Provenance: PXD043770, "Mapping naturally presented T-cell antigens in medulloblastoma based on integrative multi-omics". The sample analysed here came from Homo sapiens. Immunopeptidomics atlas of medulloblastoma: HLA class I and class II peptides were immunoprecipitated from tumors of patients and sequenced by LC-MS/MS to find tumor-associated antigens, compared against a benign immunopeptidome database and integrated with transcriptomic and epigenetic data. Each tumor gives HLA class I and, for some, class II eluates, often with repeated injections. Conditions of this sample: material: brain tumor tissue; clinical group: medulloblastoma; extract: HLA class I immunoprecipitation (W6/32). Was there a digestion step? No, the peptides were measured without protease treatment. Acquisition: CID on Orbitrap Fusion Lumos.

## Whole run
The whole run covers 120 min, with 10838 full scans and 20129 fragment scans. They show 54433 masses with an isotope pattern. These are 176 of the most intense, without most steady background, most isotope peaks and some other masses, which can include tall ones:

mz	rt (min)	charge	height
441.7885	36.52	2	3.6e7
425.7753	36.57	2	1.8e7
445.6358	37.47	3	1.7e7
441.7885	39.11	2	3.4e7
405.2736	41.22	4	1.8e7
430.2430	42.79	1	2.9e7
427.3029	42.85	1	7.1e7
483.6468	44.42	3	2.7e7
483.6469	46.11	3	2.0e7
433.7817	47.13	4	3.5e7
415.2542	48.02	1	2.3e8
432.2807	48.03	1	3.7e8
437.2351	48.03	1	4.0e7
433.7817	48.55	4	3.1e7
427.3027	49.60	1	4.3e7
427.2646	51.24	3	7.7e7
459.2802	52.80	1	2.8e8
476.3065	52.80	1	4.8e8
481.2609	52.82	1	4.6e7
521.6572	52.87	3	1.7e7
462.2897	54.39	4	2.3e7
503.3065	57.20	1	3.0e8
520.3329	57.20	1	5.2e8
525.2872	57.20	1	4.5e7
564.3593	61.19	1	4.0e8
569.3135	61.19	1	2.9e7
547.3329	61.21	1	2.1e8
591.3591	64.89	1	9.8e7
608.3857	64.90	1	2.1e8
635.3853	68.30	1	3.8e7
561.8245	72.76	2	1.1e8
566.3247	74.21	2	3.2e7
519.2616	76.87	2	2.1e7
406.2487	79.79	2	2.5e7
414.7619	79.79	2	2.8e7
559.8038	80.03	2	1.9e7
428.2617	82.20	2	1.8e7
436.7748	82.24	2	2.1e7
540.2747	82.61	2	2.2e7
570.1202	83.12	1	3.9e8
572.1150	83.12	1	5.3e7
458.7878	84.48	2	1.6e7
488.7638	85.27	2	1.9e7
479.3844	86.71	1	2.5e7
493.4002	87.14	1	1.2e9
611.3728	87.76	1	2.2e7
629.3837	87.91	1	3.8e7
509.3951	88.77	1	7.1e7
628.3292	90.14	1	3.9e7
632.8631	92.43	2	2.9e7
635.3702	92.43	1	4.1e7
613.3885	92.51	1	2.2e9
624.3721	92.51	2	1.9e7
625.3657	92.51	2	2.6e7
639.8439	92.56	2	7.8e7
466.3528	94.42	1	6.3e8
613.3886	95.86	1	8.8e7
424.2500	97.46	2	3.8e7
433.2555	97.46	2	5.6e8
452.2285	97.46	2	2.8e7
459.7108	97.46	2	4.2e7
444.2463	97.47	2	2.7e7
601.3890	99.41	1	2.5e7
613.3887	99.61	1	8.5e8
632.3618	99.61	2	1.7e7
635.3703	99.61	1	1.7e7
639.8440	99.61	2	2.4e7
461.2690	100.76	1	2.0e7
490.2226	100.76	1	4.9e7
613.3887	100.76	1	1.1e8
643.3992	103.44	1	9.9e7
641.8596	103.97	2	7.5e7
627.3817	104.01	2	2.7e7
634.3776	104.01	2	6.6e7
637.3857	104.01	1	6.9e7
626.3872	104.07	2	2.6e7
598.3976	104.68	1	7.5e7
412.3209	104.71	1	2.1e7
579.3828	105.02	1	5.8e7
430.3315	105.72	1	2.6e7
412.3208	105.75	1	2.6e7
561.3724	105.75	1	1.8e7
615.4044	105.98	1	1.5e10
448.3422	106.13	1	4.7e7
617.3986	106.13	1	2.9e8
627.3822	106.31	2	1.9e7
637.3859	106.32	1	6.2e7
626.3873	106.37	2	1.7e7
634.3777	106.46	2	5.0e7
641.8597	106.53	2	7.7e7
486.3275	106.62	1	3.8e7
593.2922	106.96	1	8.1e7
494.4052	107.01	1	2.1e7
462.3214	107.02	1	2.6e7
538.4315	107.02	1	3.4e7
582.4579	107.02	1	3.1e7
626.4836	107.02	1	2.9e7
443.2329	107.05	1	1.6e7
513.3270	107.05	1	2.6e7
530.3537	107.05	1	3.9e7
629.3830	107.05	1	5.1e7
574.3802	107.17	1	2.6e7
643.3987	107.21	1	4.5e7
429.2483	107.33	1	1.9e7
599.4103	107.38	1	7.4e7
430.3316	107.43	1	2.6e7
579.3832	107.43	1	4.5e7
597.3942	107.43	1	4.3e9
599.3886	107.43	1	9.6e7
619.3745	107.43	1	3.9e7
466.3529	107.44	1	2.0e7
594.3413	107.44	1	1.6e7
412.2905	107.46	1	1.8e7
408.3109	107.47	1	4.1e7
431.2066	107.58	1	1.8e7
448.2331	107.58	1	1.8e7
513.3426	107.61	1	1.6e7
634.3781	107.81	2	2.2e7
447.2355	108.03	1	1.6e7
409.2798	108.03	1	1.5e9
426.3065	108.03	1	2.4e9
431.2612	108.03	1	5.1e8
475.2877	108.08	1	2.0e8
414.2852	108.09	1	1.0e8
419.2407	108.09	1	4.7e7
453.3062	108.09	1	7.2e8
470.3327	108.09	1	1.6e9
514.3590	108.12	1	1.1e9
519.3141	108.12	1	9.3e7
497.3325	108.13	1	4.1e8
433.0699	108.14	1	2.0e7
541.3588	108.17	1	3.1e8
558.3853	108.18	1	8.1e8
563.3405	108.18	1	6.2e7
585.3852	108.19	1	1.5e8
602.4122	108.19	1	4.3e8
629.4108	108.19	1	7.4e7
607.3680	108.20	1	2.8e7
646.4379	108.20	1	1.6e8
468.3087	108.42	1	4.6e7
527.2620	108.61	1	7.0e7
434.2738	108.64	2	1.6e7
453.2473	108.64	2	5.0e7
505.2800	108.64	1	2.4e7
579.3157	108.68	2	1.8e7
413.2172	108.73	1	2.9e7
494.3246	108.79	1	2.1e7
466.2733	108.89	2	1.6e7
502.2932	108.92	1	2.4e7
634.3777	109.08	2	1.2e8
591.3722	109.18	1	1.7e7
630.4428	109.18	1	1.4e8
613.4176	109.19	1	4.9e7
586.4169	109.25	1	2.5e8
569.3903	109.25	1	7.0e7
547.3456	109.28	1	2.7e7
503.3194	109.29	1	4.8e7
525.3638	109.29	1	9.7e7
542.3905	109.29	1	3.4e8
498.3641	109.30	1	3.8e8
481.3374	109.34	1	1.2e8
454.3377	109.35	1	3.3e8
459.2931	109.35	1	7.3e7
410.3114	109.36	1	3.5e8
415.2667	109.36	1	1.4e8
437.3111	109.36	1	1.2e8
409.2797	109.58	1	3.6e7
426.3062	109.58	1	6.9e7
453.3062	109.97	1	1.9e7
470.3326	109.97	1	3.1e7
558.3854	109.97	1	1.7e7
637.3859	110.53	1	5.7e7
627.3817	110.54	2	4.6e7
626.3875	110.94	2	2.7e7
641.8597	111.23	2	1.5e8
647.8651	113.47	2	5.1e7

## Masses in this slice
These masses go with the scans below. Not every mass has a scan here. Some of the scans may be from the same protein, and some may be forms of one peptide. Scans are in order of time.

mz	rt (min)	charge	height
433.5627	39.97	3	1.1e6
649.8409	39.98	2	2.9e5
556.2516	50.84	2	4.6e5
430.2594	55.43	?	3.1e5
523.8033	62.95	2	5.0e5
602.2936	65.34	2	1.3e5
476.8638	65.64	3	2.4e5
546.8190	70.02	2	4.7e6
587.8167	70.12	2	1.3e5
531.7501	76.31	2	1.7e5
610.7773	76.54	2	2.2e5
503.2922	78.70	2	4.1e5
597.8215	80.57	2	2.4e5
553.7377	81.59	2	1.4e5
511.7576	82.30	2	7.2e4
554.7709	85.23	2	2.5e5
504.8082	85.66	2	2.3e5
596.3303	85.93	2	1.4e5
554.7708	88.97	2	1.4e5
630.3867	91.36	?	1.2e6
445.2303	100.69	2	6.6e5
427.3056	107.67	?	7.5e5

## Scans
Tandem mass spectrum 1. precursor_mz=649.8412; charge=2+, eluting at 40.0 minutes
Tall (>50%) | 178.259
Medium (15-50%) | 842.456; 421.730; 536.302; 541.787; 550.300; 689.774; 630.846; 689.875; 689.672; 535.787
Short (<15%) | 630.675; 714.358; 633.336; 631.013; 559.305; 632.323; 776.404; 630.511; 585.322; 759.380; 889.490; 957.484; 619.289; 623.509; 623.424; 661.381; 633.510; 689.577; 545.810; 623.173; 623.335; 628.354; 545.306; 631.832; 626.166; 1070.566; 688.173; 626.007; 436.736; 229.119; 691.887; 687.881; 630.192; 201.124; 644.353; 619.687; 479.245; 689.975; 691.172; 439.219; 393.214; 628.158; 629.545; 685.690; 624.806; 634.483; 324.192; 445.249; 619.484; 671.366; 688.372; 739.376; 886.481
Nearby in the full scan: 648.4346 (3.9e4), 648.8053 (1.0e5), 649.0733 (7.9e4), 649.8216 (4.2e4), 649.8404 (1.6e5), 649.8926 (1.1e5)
Putative IDs:
* EVLDKRYNVY, 0.99
Peak labels:
a2+	201.124
b2+	229.119
b3-H2O+	324.192
y6++	421.730
b4-H2O+	439.219
y7++	479.245
y8++	535.787
b9-H2O++	550.300
b9++	559.305
b5+	585.322
y5+	714.358
y6+	842.456
b7-H2O+	886.481
y7+	957.484
y8+	1070.566

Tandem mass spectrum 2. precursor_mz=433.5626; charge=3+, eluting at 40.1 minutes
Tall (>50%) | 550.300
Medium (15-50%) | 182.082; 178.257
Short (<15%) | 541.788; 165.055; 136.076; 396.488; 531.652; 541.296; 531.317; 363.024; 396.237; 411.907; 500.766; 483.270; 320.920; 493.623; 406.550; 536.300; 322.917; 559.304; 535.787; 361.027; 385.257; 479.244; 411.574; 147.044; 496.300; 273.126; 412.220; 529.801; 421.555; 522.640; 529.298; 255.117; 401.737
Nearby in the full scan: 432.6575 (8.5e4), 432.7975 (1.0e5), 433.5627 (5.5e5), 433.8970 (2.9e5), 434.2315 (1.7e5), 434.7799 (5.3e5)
Same neutral mass as scan 1, at another charge and at about the same time. The peaks in common include scan 1's b9++, y7++ and y8++.
Putative IDs:
* EVLDKRYNVY, 0.90
Peak labels:
imm. Y	136.076
y1+	182.082
y7++	479.244
b8-H2O++	500.766
y8++	535.787
b9-H2O++	550.300
b9++	559.304

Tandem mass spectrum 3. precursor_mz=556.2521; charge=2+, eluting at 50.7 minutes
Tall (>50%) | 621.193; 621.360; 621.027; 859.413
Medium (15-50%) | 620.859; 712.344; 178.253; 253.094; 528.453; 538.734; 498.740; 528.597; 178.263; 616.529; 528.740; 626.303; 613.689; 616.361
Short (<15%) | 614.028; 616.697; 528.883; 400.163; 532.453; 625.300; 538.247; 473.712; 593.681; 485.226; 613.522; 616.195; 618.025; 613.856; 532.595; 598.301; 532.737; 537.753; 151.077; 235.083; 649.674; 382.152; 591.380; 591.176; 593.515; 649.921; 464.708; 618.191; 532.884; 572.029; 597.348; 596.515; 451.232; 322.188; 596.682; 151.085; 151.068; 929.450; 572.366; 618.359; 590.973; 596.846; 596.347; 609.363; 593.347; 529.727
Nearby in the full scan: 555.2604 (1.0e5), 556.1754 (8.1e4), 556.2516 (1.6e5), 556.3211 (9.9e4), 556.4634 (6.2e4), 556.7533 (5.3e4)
Putative IDs:
* DHFNFERF, 0.99
Peak labels:
b2-H2O+	235.083
b2+	253.094
y2+	322.188
b3-H2O+	382.152
b3+	400.163
y3+	451.232
b7-H2O++	464.708
b7++	473.712
y7++	498.740
y4+	598.301
y5+	712.344
y6+	859.413

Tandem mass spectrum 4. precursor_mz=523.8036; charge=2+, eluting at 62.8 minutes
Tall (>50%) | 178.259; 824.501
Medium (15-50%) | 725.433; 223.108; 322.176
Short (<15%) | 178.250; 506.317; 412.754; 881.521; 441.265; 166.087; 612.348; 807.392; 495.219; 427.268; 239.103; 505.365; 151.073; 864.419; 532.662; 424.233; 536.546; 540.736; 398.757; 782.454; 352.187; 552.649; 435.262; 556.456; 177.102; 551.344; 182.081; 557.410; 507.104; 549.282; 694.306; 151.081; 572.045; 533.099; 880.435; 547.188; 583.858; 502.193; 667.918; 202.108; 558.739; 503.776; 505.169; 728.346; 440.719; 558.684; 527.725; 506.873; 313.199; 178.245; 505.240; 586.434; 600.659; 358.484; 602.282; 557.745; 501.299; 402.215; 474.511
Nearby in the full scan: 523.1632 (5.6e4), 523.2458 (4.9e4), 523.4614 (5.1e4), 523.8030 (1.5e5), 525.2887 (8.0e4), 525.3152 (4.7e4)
Putative IDs:
* GVREGLIVGF, 0.99
Peak labels:
y1+	166.087
y2+	223.108
b3+	313.199
y3+	322.176
b8++	412.754
b4-H2O+	424.233
y4+	435.262
b9++	441.265
b6+	612.348
b7+	725.433
b8+	824.501
b9+	881.521

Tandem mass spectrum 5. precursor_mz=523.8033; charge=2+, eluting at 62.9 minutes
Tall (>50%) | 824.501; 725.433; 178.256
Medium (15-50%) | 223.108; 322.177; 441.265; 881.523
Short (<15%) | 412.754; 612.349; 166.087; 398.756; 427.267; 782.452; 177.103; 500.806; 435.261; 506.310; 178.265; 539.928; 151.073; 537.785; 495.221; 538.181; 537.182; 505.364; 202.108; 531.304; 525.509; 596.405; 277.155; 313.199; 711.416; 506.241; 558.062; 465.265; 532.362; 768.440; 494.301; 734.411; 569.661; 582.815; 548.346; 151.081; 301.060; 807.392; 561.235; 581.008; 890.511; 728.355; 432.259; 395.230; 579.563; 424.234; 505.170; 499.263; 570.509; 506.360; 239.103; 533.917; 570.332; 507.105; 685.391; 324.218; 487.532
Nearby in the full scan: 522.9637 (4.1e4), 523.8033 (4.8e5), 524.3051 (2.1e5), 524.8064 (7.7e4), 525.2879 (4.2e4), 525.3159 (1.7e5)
The same precursor as scan 4 and at about the same time. Shared peaks include that scan's b8+, b8++, b9+, b9++, y1+, y2+, y3+ and y4+.
Putative IDs:
* GVREGLIVGF, 0.99
Peak labels:
y1+	166.087
y2+	223.108
b3+	313.199
y3+	322.177
b8++	412.754
b4-H2O+	424.234
b9-H2O++	432.259
y4+	435.261
b9++	441.265
b5+	499.263
y5+	548.346
b6+	612.349
b7+	725.433
y7+	734.411
b8+	824.501
b9+	881.523
y8+	890.511

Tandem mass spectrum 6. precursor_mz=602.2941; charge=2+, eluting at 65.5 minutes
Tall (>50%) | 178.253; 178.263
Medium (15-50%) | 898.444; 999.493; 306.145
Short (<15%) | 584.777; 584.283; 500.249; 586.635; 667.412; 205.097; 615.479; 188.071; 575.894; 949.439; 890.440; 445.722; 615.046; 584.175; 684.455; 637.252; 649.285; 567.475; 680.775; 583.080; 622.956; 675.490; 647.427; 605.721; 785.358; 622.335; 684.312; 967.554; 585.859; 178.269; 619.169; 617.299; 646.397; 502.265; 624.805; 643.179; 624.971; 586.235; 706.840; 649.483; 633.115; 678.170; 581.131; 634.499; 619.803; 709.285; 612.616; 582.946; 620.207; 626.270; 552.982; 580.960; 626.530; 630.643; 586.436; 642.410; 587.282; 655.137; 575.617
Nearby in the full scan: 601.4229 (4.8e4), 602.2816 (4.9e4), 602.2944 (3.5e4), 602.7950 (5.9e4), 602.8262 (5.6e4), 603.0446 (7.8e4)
Putative IDs:
* HVFDANTLTW, 0.90
Peak labels:
y1+	205.097
y2+	306.145
b9++	500.249
y4-H2O+	502.265
y5-NH3+	617.299
b6+	684.312
b7+	785.358
b8+	898.444
y8-H2O+	949.439
b9+	999.493

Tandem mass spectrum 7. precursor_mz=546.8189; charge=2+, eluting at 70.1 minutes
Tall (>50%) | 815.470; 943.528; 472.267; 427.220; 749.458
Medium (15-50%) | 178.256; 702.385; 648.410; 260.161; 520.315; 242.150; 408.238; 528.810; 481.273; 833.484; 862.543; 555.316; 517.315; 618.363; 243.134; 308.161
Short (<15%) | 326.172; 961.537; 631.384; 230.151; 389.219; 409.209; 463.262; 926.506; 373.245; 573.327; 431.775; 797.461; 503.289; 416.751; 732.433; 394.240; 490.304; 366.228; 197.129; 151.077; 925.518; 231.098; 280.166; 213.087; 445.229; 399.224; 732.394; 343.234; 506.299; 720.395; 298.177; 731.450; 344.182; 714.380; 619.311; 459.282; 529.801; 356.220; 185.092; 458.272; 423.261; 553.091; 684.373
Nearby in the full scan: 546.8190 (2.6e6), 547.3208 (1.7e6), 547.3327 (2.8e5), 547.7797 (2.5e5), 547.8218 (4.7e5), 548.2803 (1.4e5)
Putative IDs:
* ETITKFLQL, 0.99
Peak labels:
b2-H2O+	213.087
int. TK	230.151
b2+	231.098
y2-H2O+	242.150
y2-NH3+	243.134
y2+	260.161
b3-H2O+	326.172
int. ITK	343.234
b3+	344.182
y3-NH3+	356.220
y6-H2O++	366.228
y3+	373.245
int. FLQ	389.219
b7-H2O++	408.238
y7-NH3++	423.261
b4-H2O+	427.220
y7++	431.775
b4+	445.229
b8-H2O++	472.267
b8++	481.273
int. ITKF	490.304
y4-NH3+	503.289
int. KFLQ	517.315
y4+	520.315
b5-H2O+	555.316
b5+	573.327
y5-NH3+	631.384
y5+	648.410
b6-H2O+	702.385
b6+	720.395
y6-H2O+	731.450
y6-NH3+	732.433
y6+	749.458
b7-H2O+	815.470
b7+	833.484
y7+	862.543
b8-H2O+	943.528
b8+	961.537

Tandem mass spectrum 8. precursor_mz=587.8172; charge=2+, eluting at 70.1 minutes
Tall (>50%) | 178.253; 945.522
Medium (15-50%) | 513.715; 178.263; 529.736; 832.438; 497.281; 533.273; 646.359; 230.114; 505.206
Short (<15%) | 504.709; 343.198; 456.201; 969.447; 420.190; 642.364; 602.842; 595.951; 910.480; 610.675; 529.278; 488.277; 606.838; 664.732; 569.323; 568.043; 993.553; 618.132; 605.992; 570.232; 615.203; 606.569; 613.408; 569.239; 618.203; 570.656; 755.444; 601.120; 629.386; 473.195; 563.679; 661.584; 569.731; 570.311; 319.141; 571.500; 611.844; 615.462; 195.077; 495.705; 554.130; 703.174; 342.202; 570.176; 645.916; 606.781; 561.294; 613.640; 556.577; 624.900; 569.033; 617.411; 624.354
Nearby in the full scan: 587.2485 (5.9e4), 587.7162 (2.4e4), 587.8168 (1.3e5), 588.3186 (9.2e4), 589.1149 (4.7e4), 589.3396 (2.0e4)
Putative IDs:
* TQLWLITHY, 0.99
Peak labels:
b2+	230.114
y2+	319.141
b3+	343.198
y3+	420.190
b8-H2O++	488.277
b8++	497.281
b4+	529.278
y4+	533.273
b5-H2O+	624.354
b5+	642.364
y5+	646.359
b6+	755.444
y6+	832.438
y7+	945.522
b8+	993.553

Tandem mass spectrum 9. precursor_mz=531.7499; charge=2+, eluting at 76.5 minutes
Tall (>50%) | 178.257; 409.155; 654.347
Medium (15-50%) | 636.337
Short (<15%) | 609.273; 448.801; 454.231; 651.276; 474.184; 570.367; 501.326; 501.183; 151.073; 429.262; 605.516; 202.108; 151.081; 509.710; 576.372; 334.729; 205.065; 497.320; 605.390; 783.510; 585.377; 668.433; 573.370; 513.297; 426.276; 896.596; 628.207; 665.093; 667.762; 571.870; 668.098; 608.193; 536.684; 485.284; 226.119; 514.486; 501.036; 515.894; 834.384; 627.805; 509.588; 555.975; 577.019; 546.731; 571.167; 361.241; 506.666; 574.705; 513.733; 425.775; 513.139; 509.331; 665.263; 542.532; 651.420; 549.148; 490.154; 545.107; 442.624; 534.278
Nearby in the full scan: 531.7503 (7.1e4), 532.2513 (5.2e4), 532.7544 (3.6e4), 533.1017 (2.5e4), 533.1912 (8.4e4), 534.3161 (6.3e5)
Putative IDs:
* DLPQSIGM[+15.9949]W, 0.85
* something unlisted, 0.15
Peak labels:
y3+	409.155
b4+	454.231
y5+	609.273
b6-H2O+	636.337
b6+	654.347
y7+	834.384

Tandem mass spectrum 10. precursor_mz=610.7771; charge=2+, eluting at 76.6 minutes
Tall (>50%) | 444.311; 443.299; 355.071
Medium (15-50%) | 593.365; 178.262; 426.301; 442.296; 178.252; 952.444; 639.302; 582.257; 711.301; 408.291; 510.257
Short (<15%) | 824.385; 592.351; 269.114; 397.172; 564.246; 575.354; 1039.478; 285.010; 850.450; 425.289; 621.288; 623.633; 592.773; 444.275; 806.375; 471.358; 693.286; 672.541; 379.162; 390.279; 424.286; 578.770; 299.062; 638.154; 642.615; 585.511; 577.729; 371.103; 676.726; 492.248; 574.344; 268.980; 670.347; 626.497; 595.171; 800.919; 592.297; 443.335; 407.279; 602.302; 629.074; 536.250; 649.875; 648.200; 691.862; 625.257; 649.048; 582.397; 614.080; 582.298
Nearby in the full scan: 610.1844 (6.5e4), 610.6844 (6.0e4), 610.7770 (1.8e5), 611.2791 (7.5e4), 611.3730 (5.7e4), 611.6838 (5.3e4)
Putative IDs:
* ETFGFEIQSY, 0.99
Peak labels:
y2+	269.114
y3-H2O+	379.162
y3+	397.172
y4-H2O+	492.248
y4+	510.257
b5-H2O+	564.246
b5+	582.257
y5-H2O+	621.288
y5+	639.302
b6-H2O+	693.286
b6+	711.301
b7-H2O+	806.375
b7+	824.385
b8+	952.444
b9+	1039.478

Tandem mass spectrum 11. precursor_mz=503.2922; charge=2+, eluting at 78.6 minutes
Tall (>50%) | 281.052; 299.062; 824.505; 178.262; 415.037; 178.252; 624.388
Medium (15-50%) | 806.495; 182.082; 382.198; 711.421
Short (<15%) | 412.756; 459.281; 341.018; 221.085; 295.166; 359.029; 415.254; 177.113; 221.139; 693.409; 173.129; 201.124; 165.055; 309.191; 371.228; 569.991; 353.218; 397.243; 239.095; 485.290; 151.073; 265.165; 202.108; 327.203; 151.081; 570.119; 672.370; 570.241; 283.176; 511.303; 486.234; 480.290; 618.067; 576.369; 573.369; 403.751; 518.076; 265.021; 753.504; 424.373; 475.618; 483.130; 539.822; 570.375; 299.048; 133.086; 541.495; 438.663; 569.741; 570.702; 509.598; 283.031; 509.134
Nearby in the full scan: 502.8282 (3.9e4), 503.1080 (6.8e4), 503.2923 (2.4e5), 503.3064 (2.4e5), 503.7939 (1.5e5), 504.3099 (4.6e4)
Putative IDs:
* IHFLISLY, 0.90
Peak labels:
y1+	182.082
y2+	295.166
y3+	382.198
b7-H2O++	403.751
b7++	412.756
b4+	511.303
b5+	624.388
b6-H2O+	693.409
b6+	711.421
b7-H2O+	806.495
b7+	824.505

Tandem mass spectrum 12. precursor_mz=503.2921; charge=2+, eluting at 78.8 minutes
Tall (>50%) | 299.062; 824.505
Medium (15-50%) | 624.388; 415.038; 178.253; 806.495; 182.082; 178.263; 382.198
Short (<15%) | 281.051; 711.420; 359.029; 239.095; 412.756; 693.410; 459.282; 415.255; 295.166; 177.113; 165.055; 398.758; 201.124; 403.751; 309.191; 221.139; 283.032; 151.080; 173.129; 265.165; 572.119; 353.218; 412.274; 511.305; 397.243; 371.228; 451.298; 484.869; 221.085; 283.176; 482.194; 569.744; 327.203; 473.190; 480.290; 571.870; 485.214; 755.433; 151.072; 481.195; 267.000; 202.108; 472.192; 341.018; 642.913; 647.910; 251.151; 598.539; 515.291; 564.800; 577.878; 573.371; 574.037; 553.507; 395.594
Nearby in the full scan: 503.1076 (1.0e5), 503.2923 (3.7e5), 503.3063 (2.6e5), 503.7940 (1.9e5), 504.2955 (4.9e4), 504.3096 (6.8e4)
The same precursor as scan 11 and at about the same time. Shared peaks include that scan's b4+, b5+, b6+, b7+, b7++, y1+, y2+ and y3+.
Putative IDs:
* IHFLISLY, 0.99
Peak labels:
y1+	182.082
b2+	251.151
y2+	295.166
y3+	382.198
b7-H2O++	403.751
b7++	412.756
b4+	511.305
b5+	624.388
b6-H2O+	693.410
b6+	711.420
y6+	755.433
b7-H2O+	806.495
b7+	824.505

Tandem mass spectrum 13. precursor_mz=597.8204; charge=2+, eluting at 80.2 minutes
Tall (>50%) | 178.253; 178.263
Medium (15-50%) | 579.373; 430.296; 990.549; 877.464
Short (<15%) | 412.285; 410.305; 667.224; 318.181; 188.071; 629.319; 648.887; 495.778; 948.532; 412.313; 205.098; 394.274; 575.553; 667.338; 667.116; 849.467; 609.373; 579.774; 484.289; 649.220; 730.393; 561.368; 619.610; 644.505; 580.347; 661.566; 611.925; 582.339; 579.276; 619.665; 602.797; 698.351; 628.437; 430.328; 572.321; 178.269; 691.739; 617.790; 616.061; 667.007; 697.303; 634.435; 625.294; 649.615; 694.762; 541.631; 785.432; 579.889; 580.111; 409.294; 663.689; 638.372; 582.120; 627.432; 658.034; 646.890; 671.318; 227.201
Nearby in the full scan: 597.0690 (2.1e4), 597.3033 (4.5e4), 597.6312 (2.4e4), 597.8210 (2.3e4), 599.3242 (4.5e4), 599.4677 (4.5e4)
Putative IDs:
* M[+15.9949]VVDRLFLW, 0.99
Peak labels:
y1+	205.098
y2+	318.181
b8++	495.778
b6+	730.393
y6+	849.467
b7+	877.464
y7+	948.532
b8+	990.549

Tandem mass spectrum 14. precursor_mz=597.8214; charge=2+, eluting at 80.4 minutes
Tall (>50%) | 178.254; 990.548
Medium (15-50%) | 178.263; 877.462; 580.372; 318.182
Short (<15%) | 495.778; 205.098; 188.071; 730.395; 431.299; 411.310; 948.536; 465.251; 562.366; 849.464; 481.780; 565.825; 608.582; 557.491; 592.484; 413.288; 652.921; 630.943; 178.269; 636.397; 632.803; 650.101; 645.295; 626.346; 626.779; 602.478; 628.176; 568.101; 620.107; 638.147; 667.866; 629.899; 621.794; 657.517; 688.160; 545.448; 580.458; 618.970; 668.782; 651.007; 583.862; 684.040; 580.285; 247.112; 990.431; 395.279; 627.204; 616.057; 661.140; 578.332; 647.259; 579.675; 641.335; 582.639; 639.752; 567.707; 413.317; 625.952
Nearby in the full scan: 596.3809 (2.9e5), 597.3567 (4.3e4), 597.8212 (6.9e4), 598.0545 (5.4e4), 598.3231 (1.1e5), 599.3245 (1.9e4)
The same precursor as scan 13 and at about the same time. Recurring here: that scan's b6+, b7+, b8+, b8++, y1+, y2+, y6+ and y7+.
Putative IDs:
* M[+15.9949]VVDRLFLW, 0.98
Peak labels:
y1+	205.098
b2+	247.112
y2+	318.182
y3+	465.251
b8++	495.778
precursor-CH4SO++	565.825
y4+	578.332
b6+	730.395
y6+	849.464
b7+	877.462
y7+	948.536
b8+	990.548

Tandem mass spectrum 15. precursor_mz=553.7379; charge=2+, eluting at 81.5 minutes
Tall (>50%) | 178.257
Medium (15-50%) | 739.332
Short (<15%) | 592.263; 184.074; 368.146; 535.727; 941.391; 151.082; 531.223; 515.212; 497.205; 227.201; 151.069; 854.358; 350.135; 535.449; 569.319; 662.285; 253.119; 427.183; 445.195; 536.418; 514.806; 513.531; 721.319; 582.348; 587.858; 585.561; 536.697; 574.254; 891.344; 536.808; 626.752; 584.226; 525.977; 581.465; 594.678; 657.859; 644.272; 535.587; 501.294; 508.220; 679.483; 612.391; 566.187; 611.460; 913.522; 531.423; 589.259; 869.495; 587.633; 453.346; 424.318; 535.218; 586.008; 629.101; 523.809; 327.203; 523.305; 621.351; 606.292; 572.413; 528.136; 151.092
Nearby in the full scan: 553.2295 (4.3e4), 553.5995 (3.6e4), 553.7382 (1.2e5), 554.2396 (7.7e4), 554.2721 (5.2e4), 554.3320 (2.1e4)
Putative IDs:
* EVSEFFDSF, 0.99
Peak labels:
y2+	253.119
y3-H2O+	350.135
y3+	368.146
b4-H2O+	427.183
b4+	445.195
y4-H2O+	497.205
y4+	515.212
b5-H2O+	574.254
b5+	592.263
y5-H2O+	644.272
y5+	662.285
b6-H2O+	721.319
b6+	739.332
b7+	854.358
b8+	941.391

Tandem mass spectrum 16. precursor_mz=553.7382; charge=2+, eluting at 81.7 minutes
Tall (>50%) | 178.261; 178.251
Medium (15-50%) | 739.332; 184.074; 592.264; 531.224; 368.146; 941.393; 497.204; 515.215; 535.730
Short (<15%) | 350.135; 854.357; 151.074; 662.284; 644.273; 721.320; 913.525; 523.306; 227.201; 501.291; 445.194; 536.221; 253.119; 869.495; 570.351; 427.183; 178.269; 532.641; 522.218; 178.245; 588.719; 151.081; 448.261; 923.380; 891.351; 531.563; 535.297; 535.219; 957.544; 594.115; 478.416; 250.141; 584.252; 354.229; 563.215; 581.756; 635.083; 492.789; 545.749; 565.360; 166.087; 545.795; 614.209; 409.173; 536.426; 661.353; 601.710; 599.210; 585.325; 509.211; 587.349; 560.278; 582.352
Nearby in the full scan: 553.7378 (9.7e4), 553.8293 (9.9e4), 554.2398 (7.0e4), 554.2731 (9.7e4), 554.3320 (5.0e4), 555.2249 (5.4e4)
Same precursor as scan 15 and at about the same time. Shared peaks include that scan's b5+, b6+, b7+, b8+, y2+, y3+, y4+ and y5+.
Putative IDs:
* EVSEFFDSF, 0.99
Peak labels:
y1+	166.087
y2+	253.119
y3-H2O+	350.135
y3+	368.146
b4-H2O+	427.183
b4+	445.194
y4-H2O+	497.204
y4+	515.215
b5+	592.264
y5-H2O+	644.273
y5+	662.284
b6-H2O+	721.320
b6+	739.332
b7+	854.357
b8-H2O+	923.380
b8+	941.393

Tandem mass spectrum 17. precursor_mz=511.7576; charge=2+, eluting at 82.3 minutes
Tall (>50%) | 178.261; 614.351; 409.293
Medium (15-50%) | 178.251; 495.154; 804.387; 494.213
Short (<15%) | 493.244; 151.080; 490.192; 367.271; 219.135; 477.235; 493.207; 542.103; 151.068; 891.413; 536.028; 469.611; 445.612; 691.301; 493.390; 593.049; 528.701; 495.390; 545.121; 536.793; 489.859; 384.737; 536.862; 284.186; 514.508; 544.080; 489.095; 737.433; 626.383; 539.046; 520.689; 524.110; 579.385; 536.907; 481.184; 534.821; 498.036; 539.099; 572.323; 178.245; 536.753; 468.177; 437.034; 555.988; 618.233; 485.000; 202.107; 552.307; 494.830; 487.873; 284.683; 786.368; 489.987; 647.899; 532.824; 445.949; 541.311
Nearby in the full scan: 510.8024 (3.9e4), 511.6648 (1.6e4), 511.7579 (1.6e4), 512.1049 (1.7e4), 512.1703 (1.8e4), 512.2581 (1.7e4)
Putative IDs: no peptide assigned

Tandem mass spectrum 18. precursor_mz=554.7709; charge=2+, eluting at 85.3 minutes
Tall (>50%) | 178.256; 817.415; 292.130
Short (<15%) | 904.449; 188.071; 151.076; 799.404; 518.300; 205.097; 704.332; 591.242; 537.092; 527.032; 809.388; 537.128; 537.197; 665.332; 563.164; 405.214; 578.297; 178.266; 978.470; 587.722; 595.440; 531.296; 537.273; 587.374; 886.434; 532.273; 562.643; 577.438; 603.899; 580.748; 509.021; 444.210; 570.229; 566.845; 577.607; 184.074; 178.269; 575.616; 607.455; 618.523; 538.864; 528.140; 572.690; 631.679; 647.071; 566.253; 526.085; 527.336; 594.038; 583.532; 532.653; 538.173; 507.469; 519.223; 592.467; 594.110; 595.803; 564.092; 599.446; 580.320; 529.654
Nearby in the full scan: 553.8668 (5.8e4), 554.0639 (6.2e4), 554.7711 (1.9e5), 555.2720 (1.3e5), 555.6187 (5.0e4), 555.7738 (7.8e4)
Putative IDs:
* DALGSM[+15.9949]LISW, 0.99
Peak labels:
y1+	205.097
y2+	292.130
y3+	405.214
b5+	444.210
y4+	518.300
b6+	591.242
y5+	665.332
b7+	704.332
b8-H2O+	799.404
y7+	809.388
b8+	817.415
b9-H2O+	886.434
b9+	904.449

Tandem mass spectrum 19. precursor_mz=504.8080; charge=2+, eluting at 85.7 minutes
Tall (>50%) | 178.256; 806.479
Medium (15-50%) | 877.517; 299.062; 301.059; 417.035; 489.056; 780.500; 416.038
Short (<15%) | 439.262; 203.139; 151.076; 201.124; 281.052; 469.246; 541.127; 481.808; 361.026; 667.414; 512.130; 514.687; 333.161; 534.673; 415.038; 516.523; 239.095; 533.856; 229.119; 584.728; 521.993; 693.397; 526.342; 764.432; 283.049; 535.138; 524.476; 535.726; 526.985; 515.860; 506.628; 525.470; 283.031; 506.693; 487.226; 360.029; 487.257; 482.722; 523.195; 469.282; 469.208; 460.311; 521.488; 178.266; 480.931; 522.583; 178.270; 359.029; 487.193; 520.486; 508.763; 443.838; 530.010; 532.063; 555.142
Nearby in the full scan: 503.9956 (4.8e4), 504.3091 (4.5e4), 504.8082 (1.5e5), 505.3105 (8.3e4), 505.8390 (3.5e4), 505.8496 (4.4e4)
Putative IDs:
* DIITHILAL, 0.99
Peak labels:
a2+	201.124
y2+	203.139
b2+	229.119
b8++	439.262
y6+	667.414
b6+	693.397
y7+	780.500
b7+	806.479
b8+	877.517

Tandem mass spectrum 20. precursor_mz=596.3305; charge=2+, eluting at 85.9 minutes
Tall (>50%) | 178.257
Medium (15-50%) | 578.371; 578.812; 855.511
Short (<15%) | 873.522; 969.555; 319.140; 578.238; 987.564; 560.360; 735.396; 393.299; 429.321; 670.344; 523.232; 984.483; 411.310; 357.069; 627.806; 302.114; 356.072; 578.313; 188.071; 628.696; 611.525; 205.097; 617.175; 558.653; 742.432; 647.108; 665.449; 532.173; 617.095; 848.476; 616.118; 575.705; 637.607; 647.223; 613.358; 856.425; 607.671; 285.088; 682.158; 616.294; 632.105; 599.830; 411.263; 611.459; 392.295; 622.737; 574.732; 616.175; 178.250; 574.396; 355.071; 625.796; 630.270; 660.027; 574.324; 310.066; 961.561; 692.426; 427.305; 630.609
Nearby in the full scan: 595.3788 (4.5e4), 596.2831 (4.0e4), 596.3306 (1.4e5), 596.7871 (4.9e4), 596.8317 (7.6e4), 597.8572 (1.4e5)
Putative IDs:
* ETLLRFLNW, 0.99
Peak labels:
y1+	205.097
y2-NH3+	302.114
y2+	319.140
y5+	735.396
b6-H2O+	742.432
y6+	848.476
b7-H2O+	855.511
b7+	873.522
y7+	961.561
b8-H2O+	969.555
b8+	987.564

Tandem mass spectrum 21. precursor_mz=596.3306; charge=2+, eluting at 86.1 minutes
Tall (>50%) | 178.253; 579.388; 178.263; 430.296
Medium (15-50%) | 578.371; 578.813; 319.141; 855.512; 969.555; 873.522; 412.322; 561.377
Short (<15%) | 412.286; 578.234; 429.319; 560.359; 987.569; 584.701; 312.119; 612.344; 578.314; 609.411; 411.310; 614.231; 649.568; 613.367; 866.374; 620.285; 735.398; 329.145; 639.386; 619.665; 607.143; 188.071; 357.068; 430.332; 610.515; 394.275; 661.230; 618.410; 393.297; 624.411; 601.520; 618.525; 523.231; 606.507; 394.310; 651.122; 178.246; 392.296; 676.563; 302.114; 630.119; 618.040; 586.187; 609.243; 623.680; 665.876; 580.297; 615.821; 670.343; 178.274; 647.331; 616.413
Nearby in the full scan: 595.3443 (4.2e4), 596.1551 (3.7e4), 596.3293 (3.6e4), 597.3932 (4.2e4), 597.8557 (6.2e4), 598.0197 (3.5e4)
Same precursor as scan 20 and at about the same time. Shared peaks include scan 20's b7+, b8+, y2+ and y5+.
Putative IDs:
* ETLLRFLNW, 0.90
Peak labels:
y2-NH3+	302.114
y2+	319.141
b5+	613.367
y5+	735.398
b7-H2O+	855.512
b7+	873.522
b8-H2O+	969.555
b8+	987.569

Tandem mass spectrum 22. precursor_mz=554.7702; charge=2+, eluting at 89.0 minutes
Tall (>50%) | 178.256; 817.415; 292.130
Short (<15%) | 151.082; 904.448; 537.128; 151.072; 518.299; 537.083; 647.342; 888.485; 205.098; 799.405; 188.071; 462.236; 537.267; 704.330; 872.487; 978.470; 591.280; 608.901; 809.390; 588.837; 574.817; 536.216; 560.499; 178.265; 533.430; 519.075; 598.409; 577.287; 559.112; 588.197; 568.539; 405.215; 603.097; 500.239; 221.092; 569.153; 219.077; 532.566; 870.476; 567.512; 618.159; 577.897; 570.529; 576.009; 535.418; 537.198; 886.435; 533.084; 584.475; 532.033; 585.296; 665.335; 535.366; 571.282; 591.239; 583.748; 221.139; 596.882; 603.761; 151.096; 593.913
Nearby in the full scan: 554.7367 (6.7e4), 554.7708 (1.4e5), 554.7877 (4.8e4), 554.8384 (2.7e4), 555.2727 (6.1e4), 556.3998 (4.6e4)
Same precursor as scan 18, but 4 min later. Shared peaks include that scan's b8+, b9+, y1+, y2+, y3+, y4+, y5+ and y7+.
Putative IDs:
* DALGSM[+15.9949]LISW, 0.99
Peak labels:
y1+	205.098
y2+	292.130
y3+	405.215
y4+	518.299
y5+	665.335
b7+	704.330
b8-H2O+	799.405
y7+	809.390
b8+	817.415
b9-H2O+	886.435
b9+	904.448

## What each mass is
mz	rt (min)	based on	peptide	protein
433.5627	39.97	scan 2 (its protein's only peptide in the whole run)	EVLDKRYNVY	PRP4K (rests on one peptide)
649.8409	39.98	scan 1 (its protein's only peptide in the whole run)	EVLDKRYNVY	PRP4K (rests on one peptide)
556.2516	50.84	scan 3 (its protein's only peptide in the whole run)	DHFNFERF	DPP7 (rests on one peptide)
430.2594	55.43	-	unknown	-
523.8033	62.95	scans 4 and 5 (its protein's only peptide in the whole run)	GVREGLIVGF	VPS51 (rests on one peptide)
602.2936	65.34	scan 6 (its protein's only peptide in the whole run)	HVFDANTLTW	RABEPK (rests on one peptide)
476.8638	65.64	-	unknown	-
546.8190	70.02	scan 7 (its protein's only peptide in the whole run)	ETITKFLQL	THOC2 (rests on one peptide)
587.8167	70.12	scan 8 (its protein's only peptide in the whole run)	TQLWLITHY	ACVR1 (or a close relative) (rests on one peptide)
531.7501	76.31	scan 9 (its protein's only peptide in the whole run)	DLPQSIGM[+15.9949]W	TDRD7 (rests on one peptide)
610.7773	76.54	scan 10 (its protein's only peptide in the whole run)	ETFGFEIQSY	CYTIP (rests on one peptide)
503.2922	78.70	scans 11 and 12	IHFLISLY	ACSL3
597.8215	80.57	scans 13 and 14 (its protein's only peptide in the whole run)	M[+15.9949]VVDRLFLW	CHRNB4 (or a close relative) (rests on one peptide)
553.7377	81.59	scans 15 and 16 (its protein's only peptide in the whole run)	EVSEFFDSF	AKAP11 (rests on one peptide)
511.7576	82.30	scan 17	unknown	-
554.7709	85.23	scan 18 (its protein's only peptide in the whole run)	DALGSM[+15.9949]LISW	SMN1 (rests on one peptide)
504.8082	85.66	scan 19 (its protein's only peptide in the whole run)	DIITHILAL	HEMK1 (rests on one peptide)
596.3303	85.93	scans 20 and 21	ETLLRFLNW	XPO1
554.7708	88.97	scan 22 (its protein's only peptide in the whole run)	DALGSM[+15.9949]LISW	SMN1 (rests on one peptide)
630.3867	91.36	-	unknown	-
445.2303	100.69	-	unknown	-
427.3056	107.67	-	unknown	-